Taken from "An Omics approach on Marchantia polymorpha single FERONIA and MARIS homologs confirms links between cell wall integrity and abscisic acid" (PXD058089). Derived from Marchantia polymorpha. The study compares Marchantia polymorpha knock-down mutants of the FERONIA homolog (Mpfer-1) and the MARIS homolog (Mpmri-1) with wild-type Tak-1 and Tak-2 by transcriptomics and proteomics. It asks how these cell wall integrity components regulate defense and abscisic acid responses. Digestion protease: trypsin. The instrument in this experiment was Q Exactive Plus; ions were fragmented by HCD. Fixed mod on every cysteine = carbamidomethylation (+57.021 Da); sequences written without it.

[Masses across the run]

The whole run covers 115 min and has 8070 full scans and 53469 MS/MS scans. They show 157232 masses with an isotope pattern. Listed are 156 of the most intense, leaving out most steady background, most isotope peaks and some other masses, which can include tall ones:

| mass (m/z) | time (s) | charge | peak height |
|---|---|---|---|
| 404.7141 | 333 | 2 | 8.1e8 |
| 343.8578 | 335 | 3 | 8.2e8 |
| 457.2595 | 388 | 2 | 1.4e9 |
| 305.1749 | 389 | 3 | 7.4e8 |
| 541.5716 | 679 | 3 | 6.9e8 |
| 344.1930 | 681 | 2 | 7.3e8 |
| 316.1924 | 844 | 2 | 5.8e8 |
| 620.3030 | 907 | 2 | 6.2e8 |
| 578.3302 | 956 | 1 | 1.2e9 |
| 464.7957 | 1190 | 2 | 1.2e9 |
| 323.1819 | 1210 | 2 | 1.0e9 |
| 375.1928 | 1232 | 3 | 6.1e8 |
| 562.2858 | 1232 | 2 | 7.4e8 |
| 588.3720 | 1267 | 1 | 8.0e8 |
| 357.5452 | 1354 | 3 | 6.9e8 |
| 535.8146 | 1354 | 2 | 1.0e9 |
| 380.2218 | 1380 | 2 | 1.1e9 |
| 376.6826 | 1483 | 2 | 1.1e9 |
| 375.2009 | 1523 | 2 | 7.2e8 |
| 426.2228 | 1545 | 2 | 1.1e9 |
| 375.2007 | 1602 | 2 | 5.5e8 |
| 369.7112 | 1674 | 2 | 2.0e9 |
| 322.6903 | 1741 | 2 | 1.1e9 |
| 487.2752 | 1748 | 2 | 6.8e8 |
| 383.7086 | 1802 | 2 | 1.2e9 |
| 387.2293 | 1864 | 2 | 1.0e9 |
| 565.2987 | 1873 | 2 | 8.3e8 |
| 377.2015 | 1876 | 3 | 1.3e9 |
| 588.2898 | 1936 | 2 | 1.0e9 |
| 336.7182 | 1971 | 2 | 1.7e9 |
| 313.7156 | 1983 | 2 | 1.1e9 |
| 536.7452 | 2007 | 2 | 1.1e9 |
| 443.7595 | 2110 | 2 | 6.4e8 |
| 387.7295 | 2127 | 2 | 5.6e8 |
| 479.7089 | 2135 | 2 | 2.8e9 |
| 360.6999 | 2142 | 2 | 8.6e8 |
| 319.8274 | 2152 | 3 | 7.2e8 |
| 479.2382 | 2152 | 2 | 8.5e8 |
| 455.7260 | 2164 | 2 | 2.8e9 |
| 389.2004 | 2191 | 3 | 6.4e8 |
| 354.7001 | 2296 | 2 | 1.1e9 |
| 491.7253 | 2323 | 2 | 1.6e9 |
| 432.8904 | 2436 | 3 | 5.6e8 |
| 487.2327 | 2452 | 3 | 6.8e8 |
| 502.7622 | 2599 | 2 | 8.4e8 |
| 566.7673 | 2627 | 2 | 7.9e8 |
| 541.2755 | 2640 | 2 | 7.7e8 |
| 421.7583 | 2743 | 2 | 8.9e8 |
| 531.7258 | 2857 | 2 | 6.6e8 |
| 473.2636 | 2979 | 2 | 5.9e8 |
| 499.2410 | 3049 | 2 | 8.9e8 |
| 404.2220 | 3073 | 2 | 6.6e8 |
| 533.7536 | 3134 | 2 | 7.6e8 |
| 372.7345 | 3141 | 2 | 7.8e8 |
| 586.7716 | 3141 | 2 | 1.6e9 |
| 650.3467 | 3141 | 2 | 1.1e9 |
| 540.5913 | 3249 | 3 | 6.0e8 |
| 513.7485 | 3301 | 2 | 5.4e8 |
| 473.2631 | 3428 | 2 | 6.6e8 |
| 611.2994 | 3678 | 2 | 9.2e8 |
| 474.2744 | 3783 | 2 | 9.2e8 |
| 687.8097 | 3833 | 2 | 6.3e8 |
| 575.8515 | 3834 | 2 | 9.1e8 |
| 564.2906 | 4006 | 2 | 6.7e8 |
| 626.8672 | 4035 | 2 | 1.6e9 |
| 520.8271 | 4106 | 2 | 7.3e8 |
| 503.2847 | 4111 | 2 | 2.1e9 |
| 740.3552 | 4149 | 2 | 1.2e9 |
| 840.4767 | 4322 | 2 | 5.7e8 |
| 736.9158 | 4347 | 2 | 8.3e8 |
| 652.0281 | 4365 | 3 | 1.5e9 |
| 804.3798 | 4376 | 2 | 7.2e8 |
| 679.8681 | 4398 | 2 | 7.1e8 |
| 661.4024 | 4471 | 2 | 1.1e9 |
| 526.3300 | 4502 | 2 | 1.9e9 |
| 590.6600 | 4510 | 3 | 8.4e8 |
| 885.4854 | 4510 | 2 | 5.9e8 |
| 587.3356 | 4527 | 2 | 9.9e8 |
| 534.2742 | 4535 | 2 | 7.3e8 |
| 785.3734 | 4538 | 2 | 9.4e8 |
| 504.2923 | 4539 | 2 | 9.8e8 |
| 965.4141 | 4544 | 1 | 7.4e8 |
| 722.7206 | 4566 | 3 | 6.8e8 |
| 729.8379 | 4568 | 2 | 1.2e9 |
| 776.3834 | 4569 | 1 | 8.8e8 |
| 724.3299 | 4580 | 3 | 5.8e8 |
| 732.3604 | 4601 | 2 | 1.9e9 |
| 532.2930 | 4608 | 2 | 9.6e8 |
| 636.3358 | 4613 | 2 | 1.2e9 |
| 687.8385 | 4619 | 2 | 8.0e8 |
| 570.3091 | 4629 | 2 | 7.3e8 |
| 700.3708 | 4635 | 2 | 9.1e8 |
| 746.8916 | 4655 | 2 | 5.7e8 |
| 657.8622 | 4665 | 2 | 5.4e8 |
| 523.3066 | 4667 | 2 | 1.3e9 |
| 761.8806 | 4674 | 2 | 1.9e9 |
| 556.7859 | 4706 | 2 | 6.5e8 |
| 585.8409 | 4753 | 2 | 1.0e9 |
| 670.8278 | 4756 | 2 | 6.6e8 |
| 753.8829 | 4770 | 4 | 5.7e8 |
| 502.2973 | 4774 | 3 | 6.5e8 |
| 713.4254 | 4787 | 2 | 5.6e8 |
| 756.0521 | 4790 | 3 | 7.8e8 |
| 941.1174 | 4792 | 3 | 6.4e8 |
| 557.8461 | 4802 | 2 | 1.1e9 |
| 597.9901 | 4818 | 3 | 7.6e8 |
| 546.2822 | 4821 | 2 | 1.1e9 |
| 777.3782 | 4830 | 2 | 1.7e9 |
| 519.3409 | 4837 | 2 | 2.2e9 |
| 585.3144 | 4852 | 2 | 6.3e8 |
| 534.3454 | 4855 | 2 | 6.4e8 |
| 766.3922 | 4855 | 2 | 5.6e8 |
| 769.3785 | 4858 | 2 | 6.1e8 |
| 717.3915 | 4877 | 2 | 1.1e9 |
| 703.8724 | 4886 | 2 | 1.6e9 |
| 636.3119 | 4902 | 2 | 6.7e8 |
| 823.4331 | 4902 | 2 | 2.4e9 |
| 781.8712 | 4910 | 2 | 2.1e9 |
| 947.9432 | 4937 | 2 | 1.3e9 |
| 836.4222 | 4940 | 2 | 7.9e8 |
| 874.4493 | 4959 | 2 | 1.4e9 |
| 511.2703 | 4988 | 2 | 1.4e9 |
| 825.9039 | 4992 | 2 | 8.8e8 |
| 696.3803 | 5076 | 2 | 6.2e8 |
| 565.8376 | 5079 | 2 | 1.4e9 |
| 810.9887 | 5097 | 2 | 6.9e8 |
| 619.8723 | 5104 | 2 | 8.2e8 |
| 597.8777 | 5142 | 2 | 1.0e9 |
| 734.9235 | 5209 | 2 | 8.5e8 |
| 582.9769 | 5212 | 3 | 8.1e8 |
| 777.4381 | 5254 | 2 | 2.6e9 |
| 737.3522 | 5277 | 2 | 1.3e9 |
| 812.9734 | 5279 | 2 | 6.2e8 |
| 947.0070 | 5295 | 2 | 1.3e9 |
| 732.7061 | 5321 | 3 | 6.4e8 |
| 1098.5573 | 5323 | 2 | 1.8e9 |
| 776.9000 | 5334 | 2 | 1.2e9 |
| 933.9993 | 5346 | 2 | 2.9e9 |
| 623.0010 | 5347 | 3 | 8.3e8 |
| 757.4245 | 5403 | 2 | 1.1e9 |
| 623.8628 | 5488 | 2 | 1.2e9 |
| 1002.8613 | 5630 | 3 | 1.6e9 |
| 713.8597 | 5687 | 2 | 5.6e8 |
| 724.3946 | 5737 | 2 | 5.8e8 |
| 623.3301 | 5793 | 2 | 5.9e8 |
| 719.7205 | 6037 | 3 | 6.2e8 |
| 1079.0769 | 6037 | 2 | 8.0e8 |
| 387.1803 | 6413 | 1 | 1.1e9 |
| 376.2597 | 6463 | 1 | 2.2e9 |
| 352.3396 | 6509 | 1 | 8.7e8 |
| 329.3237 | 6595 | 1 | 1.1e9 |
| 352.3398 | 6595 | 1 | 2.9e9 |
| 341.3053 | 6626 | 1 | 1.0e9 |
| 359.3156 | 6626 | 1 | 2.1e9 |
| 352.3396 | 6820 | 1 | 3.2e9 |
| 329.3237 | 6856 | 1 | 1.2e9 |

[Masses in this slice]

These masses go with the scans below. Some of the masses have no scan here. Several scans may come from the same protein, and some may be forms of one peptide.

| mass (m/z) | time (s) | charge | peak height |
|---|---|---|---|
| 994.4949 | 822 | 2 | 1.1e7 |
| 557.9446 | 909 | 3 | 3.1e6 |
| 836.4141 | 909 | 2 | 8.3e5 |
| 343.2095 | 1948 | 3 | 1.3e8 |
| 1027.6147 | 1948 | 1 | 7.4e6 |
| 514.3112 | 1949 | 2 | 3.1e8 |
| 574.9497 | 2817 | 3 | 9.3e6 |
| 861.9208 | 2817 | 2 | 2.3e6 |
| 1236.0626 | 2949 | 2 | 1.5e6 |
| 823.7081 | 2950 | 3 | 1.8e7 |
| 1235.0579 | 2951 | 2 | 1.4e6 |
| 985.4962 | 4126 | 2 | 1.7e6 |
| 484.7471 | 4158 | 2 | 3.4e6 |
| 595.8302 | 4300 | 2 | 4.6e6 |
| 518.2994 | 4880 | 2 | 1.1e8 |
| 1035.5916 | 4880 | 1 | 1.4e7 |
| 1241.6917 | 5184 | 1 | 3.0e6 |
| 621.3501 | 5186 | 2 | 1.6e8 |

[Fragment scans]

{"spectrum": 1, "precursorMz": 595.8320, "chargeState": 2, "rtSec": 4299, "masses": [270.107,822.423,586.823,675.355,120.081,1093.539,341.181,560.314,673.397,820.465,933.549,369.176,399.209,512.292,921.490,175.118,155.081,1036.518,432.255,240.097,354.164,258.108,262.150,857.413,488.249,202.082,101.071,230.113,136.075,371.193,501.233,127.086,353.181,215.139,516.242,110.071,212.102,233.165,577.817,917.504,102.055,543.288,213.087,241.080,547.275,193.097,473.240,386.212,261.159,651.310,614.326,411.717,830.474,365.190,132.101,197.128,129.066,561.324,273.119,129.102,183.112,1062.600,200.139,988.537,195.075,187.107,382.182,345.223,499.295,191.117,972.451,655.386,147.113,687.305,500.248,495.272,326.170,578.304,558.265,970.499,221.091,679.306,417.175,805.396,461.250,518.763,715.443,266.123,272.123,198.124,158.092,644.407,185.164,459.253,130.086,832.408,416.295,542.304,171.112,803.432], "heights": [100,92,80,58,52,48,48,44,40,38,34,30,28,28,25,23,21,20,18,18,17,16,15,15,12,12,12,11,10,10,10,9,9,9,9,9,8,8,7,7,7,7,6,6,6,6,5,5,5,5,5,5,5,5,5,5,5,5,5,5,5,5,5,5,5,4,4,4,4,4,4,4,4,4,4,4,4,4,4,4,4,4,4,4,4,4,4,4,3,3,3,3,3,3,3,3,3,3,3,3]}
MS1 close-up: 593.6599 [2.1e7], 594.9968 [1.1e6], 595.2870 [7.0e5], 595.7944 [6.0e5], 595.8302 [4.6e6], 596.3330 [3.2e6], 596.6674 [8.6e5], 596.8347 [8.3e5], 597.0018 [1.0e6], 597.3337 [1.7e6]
Peak identities: y1 175.118, y3 345.223, y4 432.255, y5 560.314, y6 673.397, y7 820.465, y8 933.549, y9 1062.600, b2 258.108, b3 371.193, y1-NH3 158.092, y5-H2O 542.304, y5-NH3 543.288, y6-H2O 655.386, y7-NH3 803.432, b2-H2O 240.097, b2-NH3 241.080, b3-H2O 353.181, b3-NH3 354.164, b4-H2O 500.248, b4-NH3 501.233, a1 101.071, a2 230.113, precursor-H2O(2+) 586.823, internal-QSG 273.119, immonium E 102.055, immonium F 120.081
Candidates, best first:
#1 QELFIQSGLR (prob. 0.99)
From: C3H1-type domain-containing protein (AXG93_3661s1340, A0A176VJI4)

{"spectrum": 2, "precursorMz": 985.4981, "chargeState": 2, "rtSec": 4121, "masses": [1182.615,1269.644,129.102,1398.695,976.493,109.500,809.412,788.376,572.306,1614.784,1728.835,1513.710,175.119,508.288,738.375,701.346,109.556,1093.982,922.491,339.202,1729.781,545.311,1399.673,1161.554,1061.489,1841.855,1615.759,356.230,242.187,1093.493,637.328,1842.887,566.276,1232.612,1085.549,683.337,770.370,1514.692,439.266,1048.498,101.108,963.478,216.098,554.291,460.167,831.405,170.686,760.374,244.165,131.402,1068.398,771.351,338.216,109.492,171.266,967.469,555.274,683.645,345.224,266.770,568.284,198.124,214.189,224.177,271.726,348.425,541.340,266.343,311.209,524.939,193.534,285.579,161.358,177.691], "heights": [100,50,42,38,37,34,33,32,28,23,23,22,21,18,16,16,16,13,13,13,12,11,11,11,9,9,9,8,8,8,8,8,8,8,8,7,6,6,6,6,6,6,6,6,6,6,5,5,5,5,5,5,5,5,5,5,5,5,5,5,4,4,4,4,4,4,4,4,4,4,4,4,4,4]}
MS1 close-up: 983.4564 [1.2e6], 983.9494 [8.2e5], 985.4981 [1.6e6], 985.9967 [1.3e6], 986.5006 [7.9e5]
Peak identities: y1 175.119, y3 345.224, y4 508.288, y5 637.328, y6 738.375, y7 809.412, y8 922.491, y9 1085.549, y10 1182.615, y11 1269.644, y12 1398.695, y13 1513.710, y14 1614.784, y15 1728.835, y16 1841.855, b2 242.187, b3 356.230, b5 572.306, b6 701.346, b7 788.376, b9 1048.498, b11 1232.612, b2-H2O 224.177, b3-H2O 338.216, b3-NH3 339.202, b4-H2O 439.266, b5-H2O 554.291, b5-NH3 555.274, b6-H2O 683.337, b7-H2O 770.370, b7-NH3 771.351, a1 101.108, a2 214.189, precursor-H2O(2+) 976.493, internal-NT 216.098, internal-NTDE 460.167
Candidates, best first:
#1 KLNTDESPYIATEYGIR (prob. 0.99)
From: Thioredoxin domain-containing protein (AXG93_2772s1110, A0A176WI37)

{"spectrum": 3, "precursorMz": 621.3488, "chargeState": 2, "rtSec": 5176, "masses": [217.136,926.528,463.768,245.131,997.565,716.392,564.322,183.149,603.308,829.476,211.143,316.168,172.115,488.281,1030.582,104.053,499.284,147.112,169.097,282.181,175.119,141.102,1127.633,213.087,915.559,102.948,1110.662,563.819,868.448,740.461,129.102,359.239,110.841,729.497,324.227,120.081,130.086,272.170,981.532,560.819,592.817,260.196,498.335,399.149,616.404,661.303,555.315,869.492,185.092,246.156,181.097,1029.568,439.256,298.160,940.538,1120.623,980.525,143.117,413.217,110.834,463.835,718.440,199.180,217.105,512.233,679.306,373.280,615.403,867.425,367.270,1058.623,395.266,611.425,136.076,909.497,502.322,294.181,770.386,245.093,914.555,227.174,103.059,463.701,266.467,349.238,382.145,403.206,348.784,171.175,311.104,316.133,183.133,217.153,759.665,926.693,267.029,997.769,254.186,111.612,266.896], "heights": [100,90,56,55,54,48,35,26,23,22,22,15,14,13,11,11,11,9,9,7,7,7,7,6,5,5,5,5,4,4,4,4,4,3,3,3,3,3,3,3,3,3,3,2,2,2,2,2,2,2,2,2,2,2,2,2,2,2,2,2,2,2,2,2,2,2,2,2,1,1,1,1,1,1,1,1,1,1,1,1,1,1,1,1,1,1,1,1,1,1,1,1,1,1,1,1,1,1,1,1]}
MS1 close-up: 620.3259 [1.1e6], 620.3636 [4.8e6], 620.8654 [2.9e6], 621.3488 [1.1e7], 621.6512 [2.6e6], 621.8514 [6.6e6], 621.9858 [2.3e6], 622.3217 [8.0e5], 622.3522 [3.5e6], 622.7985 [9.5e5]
Peak identities: y1 175.119, y2 246.156, y3 359.239, y4 488.281, y5 603.308, y6 716.392, y7 829.476, y8 926.528, y8(2+) 463.768, y9 997.565, y9(2+) 499.284, b2 245.131, b3 316.168, b4 413.217, y8-NH3 909.497, b3-H2O 298.160, a2 217.136, internal-AP-CO 141.102, internal-AP 169.097, internal-PI-CO 183.149, internal-II-CO 199.180, internal-PI 211.143, internal-II 227.174, internal-IAP 282.181, internal-PII 324.227, internal-IAPI 395.266, internal-PIID 439.256, immonium M 104.053
Candidates, best first:
#1 MIAPIIDELAR (prob. 0.99)
From: Thioredoxin domain-containing protein (AXG93_2772s1110, A0A176WI37)
Apparently also in the isolation window: M(ox)YGPTIPM(ox)AEEILIPR [z=3] - y2 272.170, b2 311.104, y4 498.335, y5 611.425, b6 679.306, y6 740.461, y8 940.538

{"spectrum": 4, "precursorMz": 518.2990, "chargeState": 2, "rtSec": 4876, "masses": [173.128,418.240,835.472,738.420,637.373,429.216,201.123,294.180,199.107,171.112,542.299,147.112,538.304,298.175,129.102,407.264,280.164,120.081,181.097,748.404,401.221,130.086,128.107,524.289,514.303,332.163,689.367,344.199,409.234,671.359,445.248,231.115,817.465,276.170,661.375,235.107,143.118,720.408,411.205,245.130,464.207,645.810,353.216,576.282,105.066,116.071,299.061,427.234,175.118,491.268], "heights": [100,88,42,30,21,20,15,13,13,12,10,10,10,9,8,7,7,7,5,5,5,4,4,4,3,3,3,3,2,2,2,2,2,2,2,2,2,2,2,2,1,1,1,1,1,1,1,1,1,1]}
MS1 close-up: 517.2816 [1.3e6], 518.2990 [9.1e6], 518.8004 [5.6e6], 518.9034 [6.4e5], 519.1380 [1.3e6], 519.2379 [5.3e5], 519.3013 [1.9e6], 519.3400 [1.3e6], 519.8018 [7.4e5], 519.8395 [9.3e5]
Peak identities: y1 147.112, y2 294.180, y3 407.264, y4 538.304, y5 637.373, y6 738.420, y7 835.472, y7(2+) 418.240, b2 201.123, b3 298.175, y1-H2O 129.102, y1-NH3 130.086, y2-H2O 276.170, y6-H2O 720.408, y7-H2O 817.465, y7-H2O(2+) 409.234, b3-H2O 280.164, a2 173.128, internal-PT-CO 171.112, internal-PT-H2O 181.097, internal-PT 199.107, internal-VM 231.115, internal-MI 245.130, internal-TVM 332.163, internal-VMI 344.199, internal-PTVM 429.216, internal-TVMI 445.248, internal-VMIF 491.268, internal-PTVMI 542.299, internal-PTVMIF 689.367, immonium F 120.081
Candidates, best first:
#1 SIPTVMIFK (prob. 0.99)
From: Thioredoxin domain-containing protein (AXG93_2772s1110, A0A176WI37)

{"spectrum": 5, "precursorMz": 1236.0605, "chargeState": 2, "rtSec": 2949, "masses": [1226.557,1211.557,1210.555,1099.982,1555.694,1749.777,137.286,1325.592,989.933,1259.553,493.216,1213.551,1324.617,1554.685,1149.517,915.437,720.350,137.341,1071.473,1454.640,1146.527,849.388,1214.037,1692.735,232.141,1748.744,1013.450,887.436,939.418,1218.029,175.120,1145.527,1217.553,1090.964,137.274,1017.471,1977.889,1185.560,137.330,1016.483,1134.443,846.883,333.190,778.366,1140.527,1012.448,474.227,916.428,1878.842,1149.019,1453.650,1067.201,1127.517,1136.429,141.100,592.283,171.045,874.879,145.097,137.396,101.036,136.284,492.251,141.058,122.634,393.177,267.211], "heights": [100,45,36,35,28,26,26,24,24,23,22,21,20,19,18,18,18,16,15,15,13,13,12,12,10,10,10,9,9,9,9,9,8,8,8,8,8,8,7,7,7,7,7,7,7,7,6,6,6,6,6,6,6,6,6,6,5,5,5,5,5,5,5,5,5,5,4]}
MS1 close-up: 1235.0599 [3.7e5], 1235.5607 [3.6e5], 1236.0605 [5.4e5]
Peak identities: y1 175.120, y2 232.141, y3 333.190, y4 493.216, y5 592.283, y6 720.350, y7 849.388, y8 1012.448, y10 1210.555, y11 1325.592, y12 1454.640, y13 1555.694, y14 1692.735, y14(2+) 846.883, y15 1749.777, y16(2+) 939.418, y17(2+) 989.933, y18(2+) 1071.473, y19(2+) 1099.982, y20(2+) 1149.517, b5 492.251, b8 778.366, b9 915.437, b10 1016.483, b11 1145.527, b17 1878.842, b18 1977.889, y19-H2O(2+) 1090.964, y20-H2O(2+) 1140.527, b5-H2O 474.227, b11-H2O 1127.517, a2 145.097, a9 887.436, precursor-H2O(2+) 1226.557, internal-YTQ 393.177, y8+i 1013.450, b11+i 1146.527, y10+i 1211.557
Candidates, best first:
#1 TAVGYTQGHTEN(deam)PTYEQVCTGR isolated at M+1 (prob. 0.60)
#2 TAVGYTQGHTENPTYEQVCTGR isolated at M+2 (prob. 0.30)
Deamidation and a 13C precursor both add about 1 Da.
From: peptide-methionine (S)-S-oxide reductase (AXG93_942s1210, A0A176WBA3)

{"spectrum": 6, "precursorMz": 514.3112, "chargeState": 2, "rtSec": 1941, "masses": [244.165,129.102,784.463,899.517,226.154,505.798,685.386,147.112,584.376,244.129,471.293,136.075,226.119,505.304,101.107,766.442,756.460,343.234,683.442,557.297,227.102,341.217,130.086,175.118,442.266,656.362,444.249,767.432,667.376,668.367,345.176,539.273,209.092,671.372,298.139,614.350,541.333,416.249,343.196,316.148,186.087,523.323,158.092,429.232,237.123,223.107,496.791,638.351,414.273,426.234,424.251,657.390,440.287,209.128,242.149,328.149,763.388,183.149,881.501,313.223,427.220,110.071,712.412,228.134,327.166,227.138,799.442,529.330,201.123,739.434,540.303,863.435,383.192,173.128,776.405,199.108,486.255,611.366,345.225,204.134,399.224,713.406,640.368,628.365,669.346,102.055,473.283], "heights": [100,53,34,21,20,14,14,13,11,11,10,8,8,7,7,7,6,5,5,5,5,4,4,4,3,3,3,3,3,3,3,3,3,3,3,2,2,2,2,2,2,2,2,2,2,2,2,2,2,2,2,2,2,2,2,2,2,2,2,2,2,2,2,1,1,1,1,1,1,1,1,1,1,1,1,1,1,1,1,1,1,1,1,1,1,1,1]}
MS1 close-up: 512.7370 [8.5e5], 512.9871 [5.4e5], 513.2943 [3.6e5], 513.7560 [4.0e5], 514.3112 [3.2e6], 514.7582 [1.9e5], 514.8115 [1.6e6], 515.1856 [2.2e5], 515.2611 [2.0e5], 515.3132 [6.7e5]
Peak identities: y1 147.112, y2 244.165, y3 343.234, y4 414.273, y5 471.293, y6 584.376, y7 683.442, y9 899.517, b2 244.129, b3 345.176, b4 444.249, b6 614.350, b7 685.386, b7(2+) 343.196, b8 784.463, b9 881.501, y1-H2O 129.102, y1-NH3 130.086, y2-H2O 226.154, y2-NH3 227.138, b2-H2O 226.119, b2-NH3 227.102, b3-H2O 327.166, b3-NH3 328.149, b4-H2O 426.234, b4-NH3 427.220, b5-NH3 540.303, b7-H2O 667.376, b7-NH3 668.367, b8-H2O 766.442, b8-NH3 767.432, a1 101.107, a4 416.249, a7 657.390, a8 756.460, precursor-H2O(2+) 505.304, precursor-NH3(2+) 505.798, internal-TV-CO 173.128, internal-TV 201.123, internal-GAV 228.134, internal-IGA 242.149, internal-DTV-H2O 298.139, internal-DTV 316.148, internal-VIGA 341.217, internal-DTVI 429.232
Candidates, best first:
#1 KDTVIGAVPK (prob. 0.99)
From: Thioredoxin domain-containing protein (AXG93_2772s1110, A0A176WI37)

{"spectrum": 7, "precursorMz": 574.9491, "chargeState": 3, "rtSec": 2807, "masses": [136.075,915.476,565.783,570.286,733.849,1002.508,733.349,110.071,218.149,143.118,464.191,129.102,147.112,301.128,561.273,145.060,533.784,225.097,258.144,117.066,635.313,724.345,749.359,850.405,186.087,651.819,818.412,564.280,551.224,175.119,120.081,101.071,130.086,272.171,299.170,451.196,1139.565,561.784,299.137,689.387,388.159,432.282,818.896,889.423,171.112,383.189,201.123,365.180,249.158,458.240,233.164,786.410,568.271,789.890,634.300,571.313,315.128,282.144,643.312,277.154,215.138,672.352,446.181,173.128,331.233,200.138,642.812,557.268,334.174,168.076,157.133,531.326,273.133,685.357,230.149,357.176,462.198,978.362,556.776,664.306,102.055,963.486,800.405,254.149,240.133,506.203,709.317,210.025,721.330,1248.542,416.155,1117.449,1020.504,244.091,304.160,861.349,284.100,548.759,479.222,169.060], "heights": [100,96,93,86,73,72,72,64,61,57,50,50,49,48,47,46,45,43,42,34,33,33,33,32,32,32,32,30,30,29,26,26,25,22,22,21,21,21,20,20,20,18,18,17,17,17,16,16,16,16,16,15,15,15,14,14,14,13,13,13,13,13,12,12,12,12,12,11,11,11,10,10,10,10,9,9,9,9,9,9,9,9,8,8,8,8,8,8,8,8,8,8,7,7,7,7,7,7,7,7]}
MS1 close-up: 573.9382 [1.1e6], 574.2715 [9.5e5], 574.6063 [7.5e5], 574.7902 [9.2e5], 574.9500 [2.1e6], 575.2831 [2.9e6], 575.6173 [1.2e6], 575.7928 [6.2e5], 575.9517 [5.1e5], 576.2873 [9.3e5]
Peak identities: y1 147.112, y2 218.149, y3 331.233, y4 432.282, y6 689.387, y8 915.476, y8(2+) 458.240, y9 1002.508, y10 1139.565, y10(2+) 570.286, y11(2+) 651.819, y12(2+) 733.349, y13(2+) 789.890, b2 145.060, b3 258.144, b6 721.330, y1-H2O 129.102, y1-NH3 130.086, y2-H2O 200.138, y2-NH3 201.123, y6-NH3 672.352, y7-H2O 800.405, y11-H2O(2+) 642.812, y12-H2O(2+) 724.345, b3-H2O 240.133, a2 117.066, a3 230.149, internal-GI-CO 143.118, internal-GI 171.112, internal-TI 215.138, internal-HS 225.097, internal-IY-CO 249.158, internal-YH-CO 273.133, internal-IY 277.154, internal-YH 301.128, internal-GIY 334.174, internal-YHS 388.159, internal-HSPE 451.196, internal-YYH 464.191, internal-YYHS 551.224, immonium Q 101.071, immonium E 102.055, immonium H 110.071, immonium Y 136.075, y11-H2O(2+)+i 643.312, y12(2+)+i 733.849
Candidates, best first:
#1 SGIYYHSPEQETIAK (prob. 0.99)
From: peptide-methionine (S)-S-oxide reductase (AXG93_942s1210, A0A176WBA3)

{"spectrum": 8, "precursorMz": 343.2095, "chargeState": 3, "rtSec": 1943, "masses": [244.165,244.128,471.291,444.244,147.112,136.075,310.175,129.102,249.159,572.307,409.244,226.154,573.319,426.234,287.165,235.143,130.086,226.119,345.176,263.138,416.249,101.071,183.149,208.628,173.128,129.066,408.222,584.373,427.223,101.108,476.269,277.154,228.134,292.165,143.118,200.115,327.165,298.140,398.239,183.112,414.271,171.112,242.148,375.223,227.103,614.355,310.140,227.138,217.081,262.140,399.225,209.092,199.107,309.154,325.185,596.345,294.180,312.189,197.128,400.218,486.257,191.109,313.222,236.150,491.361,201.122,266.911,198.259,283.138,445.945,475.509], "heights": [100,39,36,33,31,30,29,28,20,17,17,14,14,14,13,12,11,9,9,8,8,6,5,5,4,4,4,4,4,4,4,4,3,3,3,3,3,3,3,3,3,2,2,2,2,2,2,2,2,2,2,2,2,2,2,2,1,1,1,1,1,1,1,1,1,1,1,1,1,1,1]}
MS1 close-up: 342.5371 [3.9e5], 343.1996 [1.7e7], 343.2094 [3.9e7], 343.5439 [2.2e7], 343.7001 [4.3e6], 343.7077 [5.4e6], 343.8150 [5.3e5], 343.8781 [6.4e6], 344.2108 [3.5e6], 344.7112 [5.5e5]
Same neutral mass as scan 6, in a different charge state and at about the same time. Shared peaks include scan 6's b3, b4, b6, y1, y2, y4, y5 and y6.
Peak identities: y1 147.112, y2 244.165, y4 414.271, y5 471.291, y5(2+) 236.150, y6 584.373, b2 244.128, b3 345.176, b4 444.244, b6 614.355, y1-H2O 129.102, y1-NH3 130.086, y2-H2O 226.154, y2-NH3 227.138, b2-H2O 226.119, b2-NH3 227.103, b3-H2O 327.165, b4-H2O 426.234, a1 101.108, a4 416.249, internal-GA-CO 101.071, internal-GA 129.066, internal-IG-CO 143.118, internal-IG 171.112, internal-TV-CO 173.128, internal-TV-H2O 183.112, internal-VP 197.128, internal-TV 201.122, internal-DT 217.081, internal-GAV 228.134, internal-IGA 242.148, internal-GAVP 325.185
Candidates, best first:
#1 KDTVIGAVPK (prob. 0.99)
From: Thioredoxin domain-containing protein (AXG93_2772s1110, A0A176WI37)

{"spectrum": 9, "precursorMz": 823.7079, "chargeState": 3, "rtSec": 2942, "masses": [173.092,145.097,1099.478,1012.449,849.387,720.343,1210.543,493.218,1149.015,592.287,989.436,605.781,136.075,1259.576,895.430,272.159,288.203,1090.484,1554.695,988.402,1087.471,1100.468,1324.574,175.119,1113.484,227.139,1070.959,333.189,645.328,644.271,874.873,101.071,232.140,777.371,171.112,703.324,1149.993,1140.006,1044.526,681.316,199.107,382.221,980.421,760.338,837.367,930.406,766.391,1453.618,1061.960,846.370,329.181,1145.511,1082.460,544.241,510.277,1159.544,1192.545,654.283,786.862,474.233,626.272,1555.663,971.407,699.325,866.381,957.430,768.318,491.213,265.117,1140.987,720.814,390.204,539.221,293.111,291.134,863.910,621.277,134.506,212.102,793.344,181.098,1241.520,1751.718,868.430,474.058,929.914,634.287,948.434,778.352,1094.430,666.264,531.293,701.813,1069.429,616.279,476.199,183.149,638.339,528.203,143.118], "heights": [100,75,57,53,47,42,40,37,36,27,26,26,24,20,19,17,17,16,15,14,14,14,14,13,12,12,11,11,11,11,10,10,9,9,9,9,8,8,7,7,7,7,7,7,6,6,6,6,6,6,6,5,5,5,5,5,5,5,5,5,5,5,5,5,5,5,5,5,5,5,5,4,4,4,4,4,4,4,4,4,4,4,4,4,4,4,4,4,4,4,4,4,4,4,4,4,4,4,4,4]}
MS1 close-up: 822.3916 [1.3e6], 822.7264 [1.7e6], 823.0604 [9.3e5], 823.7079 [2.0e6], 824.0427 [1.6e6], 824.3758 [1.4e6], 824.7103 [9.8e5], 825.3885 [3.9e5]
Peak identities: y1 175.119, y2 232.140, y3 333.189, y4 493.218, y5 592.287, y6 720.343, y7 849.387, y8 1012.449, y9 1113.484, y10 1210.543, y10(2+) 605.781, y11 1324.574, y12 1453.618, y13 1554.695, y14(2+) 846.370, y15(2+) 874.873, y17(2+) 989.436, y18(2+) 1070.959, y19(2+) 1099.478, y20(2+) 1149.015, b2 173.092, b3 272.159, b4 329.181, b11 1145.511, b12 1259.576, y4-NH3 476.199, y6-NH3 703.324, y10-H2O 1192.545, y11-NH3(2+) 654.283, y14-H2O(2+) 837.367, y16-H2O(2+) 929.914, y18-H2O(2+) 1061.960, y19-H2O(2+) 1090.484, y20-H2O(2+) 1140.006, b5-H2O 474.233, b12-H2O(2+) 621.277, b14-NH3(2+) 720.814, b16-H2O(2+) 866.381, b17-H2O(2+) 930.406, b18-NH3(2+) 980.421, a2 145.097, internal-AV-CO 143.118, internal-AV 171.112, internal-PT-H2O 181.098, internal-PT 199.107, internal-NP 212.102, internal-YT 265.117, internal-YE 293.111, internal-PTYE 491.213, immonium Q 101.071, immonium Y 136.075
Candidates, best first:
#1 TAVGYTQGHTENPTYEQVCTGR (prob. 0.99)
From: peptide-methionine (S)-S-oxide reductase (AXG93_942s1210, A0A176WBA3)

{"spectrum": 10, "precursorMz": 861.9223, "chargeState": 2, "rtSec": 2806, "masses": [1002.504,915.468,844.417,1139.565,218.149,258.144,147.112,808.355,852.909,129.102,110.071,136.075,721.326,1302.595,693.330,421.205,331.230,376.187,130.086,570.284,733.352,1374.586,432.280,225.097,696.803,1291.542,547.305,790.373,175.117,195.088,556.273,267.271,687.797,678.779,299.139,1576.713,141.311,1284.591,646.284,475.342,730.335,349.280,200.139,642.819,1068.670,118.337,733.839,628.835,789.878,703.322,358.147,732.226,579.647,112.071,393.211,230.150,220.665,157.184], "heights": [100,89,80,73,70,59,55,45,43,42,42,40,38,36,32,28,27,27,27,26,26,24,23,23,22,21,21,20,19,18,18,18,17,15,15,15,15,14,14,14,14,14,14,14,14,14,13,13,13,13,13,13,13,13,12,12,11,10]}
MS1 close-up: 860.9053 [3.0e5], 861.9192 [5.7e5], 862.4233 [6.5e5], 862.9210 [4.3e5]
The same neutral mass as scan 7, at another charge and at about the same time. Shared peaks include scan 7's y3, y4, y8, y9, y10, y10(2+), y12(2+) and y13(2+).
Peak identities: y1 147.112, y2 218.149, y3 331.230, y4 432.280, y8 915.468, y9 1002.504, y10 1139.565, y10(2+) 570.284, y12(2+) 733.352, y13(2+) 789.878, b3 258.144, b4 421.205, b6 721.326, b7 808.355, b11 1291.542, b11(2+) 646.284, b12(2+) 696.803, b14 1576.713, y1-H2O 129.102, y1-NH3 130.086, y2-H2O 200.139, y11-H2O 1284.591, y11-H2O(2+) 642.819, b6-H2O 703.322, b12-H2O 1374.586, b12-H2O(2+) 687.797, a3 230.150, a4 393.211, a6 693.330, precursor-H2O(2+) 852.909, internal-HS 225.097, immonium H 110.071, immonium Y 136.075, y13(2+)+i 790.373
Candidates, best first:
#1 SGIYYHSPEQETIAK (prob. 0.99)
From: peptide-methionine (S)-S-oxide reductase (AXG93_942s1210, A0A176WBA3)

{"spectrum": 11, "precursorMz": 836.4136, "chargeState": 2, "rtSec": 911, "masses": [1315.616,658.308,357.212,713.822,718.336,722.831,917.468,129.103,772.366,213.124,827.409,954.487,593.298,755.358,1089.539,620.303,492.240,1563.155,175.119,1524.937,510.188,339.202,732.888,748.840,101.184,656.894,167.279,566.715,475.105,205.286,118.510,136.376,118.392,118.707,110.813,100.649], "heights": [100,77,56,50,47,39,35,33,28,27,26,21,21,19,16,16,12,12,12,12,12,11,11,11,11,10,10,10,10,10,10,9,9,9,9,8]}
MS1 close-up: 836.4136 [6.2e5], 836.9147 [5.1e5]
Peak identities: y1 175.119, y4 492.240, y6 718.336, y8 917.468, y12 1315.616, y12(2+) 658.308, y13(2+) 722.831, y14(2+) 772.366, b3 357.212, b7 755.358, b9 954.487, y13-H2O(2+) 713.822, b3-H2O 339.202, precursor-H2O(2+) 827.409
Candidates, best first:
#1 KVEPEGDAKPEETSR (prob. 0.99)
From: C3H1-type domain-containing protein (AXG93_3661s1340, A0A176VJI4)

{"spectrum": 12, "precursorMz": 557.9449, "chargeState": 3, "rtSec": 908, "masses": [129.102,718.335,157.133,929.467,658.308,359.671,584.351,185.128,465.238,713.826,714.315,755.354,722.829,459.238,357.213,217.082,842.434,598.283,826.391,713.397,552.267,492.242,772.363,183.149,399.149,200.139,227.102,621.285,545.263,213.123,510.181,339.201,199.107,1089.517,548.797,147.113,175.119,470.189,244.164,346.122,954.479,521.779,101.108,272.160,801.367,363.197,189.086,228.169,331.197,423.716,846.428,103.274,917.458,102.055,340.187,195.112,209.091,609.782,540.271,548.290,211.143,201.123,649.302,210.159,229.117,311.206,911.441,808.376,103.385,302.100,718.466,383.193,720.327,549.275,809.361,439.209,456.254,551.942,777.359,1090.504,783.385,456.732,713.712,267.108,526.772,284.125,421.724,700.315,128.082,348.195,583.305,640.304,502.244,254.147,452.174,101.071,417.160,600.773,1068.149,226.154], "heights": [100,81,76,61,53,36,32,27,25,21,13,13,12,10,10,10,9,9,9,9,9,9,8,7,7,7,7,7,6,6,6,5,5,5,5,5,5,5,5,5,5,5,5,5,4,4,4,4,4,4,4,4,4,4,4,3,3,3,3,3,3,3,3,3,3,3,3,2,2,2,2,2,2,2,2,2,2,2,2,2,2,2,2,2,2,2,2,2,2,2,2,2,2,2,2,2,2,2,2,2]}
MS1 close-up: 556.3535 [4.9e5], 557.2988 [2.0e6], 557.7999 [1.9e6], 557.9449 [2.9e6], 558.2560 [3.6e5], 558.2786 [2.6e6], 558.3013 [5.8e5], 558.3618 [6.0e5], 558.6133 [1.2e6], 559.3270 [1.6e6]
The same neutral mass as scan 11, in a different charge state and at about the same time. The peaks in common include that scan's b9, y1, y4, y6, y8, y12(2+), y13(2+) and y14(2+).
Peak identities: y1 175.119, y3 363.197, y4 492.242, y5 621.285, y6 718.335, y6(2+) 359.671, y7 846.428, y7(2+) 423.716, y8 917.458, y8(2+) 459.238, y10 1089.517, y10(2+) 545.263, y11(2+) 609.782, y12(2+) 658.308, y12(3+) 439.209, y13(2+) 722.829, y14(2+) 772.363, b2 228.169, b3 357.213, b5 583.305, b7 755.354, b8 826.391, b9 954.479, y6-H2O 700.315, y11-H2O(2+) 600.773, y12-H2O(2+) 649.302, y13-H2O(2+) 713.826, y13-NH3(2+) 714.315, b2-H2O 210.159, b2-NH3 211.143, b3-H2O 339.201, b3-NH3 340.187, b8-H2O 808.376, b8-NH3 809.361, a1 101.108, precursor-H2O(3+) 551.942, precursor-NH3(3+) 552.267, internal-TS 189.086, internal-EP-CO 199.107, internal-AK 200.139, internal-VE-CO 201.123, internal-EP-H2O 209.091, internal-KP 226.154, internal-EP 227.102, internal-VE 229.117, internal-PEG 284.125, internal-EGD 302.100, internal-PEGD 399.149, internal-PEGDA 470.189, internal-PEGDAK 598.283, immonium E 102.055
Candidates, best first:
#1 KVEPEGDAKPEETSR (prob. 0.99)
From: C3H1-type domain-containing protein (AXG93_3661s1340, A0A176VJI4)

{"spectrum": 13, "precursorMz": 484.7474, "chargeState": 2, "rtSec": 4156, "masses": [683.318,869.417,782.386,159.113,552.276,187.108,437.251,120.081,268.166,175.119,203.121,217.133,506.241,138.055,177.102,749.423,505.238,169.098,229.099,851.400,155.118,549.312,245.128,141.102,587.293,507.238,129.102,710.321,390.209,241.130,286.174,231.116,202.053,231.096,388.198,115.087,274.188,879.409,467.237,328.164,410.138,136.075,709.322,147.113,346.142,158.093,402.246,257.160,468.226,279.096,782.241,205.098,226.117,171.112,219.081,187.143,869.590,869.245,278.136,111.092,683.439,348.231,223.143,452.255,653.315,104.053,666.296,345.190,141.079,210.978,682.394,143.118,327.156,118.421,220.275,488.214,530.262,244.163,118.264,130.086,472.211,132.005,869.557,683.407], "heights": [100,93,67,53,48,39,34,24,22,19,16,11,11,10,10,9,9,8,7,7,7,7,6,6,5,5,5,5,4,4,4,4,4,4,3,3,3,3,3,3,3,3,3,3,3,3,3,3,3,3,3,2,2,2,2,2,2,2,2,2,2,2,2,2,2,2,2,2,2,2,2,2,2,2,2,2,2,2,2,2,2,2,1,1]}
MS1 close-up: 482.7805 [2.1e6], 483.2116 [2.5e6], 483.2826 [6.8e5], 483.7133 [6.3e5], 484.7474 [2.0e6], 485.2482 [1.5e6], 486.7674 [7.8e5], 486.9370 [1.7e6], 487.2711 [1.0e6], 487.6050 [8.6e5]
Peak identities: y1 175.119, y2 274.188, y3 437.251, y4 552.276, y5 683.318, y6 782.386, y7 869.417, b2 187.108, b3 286.174, y1-NH3 158.093, y2-NH3 257.160, y5-NH3 666.296, y7-H2O 851.400, b2-H2O 169.098, b3-H2O 268.166, a2 159.113, internal-VM-CO 203.121, internal-VM 231.116, internal-DY 279.096, internal-VMD 346.142, internal-MDY 410.138, immonium M 104.053, immonium Y 136.075
Candidates, best first:
#1 VSVMDYVR (prob. 0.99)
From: dihydropyrimidinase (Mp_5g08630, A0AAF6BGB7)

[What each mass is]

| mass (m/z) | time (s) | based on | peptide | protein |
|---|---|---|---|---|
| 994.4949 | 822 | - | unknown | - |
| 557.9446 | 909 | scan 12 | KVEPEGDAKPEETSR | C3H1-type domain-containing protein (A0A176VJI4) |
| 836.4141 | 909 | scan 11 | KVEPEGDAKPEETSR | C3H1-type domain-containing protein (A0A176VJI4) |
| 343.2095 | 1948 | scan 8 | KDTVIGAVPK | Thioredoxin domain-containing protein (A0A176WI37) |
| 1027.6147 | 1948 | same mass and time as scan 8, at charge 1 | KDTVIGAVPK | Thioredoxin domain-containing protein (A0A176WI37) |
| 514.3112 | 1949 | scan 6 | KDTVIGAVPK | Thioredoxin domain-containing protein (A0A176WI37) |
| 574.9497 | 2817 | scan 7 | SGIYYHSPEQETIAK | peptide-methionine (S)-S-oxide reductase (A0A176WBA3) |
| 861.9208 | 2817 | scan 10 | SGIYYHSPEQETIAK | peptide-methionine (S)-S-oxide reductase (A0A176WBA3) |
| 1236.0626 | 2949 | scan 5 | TAVGYTQGHTEN(deam)PTYEQVCTGR isolated at M+1 (uncertain) | peptide-methionine (S)-S-oxide reductase (A0A176WBA3) |
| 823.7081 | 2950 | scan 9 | TAVGYTQGHTENPTYEQVCTGR | peptide-methionine (S)-S-oxide reductase (A0A176WBA3) |
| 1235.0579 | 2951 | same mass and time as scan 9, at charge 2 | TAVGYTQGHTENPTYEQVCTGR | peptide-methionine (S)-S-oxide reductase (A0A176WBA3) |
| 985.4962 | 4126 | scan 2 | KLNTDESPYIATEYGIR | Thioredoxin domain-containing protein (A0A176WI37) |
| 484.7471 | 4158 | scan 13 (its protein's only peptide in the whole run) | VSVMDYVR | dihydropyrimidinase (A0AAF6BGB7) (rests on one peptide) |
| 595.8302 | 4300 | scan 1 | QELFIQSGLR | C3H1-type domain-containing protein (A0A176VJI4) |
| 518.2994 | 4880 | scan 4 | SIPTVMIFK | Thioredoxin domain-containing protein (A0A176WI37) |
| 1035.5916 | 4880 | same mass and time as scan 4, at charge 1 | SIPTVMIFK | Thioredoxin domain-containing protein (A0A176WI37) |
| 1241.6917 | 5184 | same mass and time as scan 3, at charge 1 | MIAPIIDELAR | Thioredoxin domain-containing protein (A0A176WI37) |
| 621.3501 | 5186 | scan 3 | MIAPIIDELAR | Thioredoxin domain-containing protein (A0A176WI37) |

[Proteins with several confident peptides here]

- Scans 1, 11 and 12: 2 peptides of C3H1-type domain-containing protein (AXG93_3661s1340, A0A176VJI4). These scans cover residues 411-420 and 625-639 of its 803 residues.
- Scans 2, 3, 4, 6 and 8: 4 peptides of Thioredoxin domain-containing protein (AXG93_2772s1110, A0A176WI37). These scans cover residues 324-334, 344-369 and 374-383 of its 396 residues.
- Scans 5, 7, 9 and 10: 2 peptides of peptide-methionine (S)-S-oxide reductase (AXG93_942s1210, A0A176WBA3). These scans cover residues 33-54 and 101-115 of its 174 residues.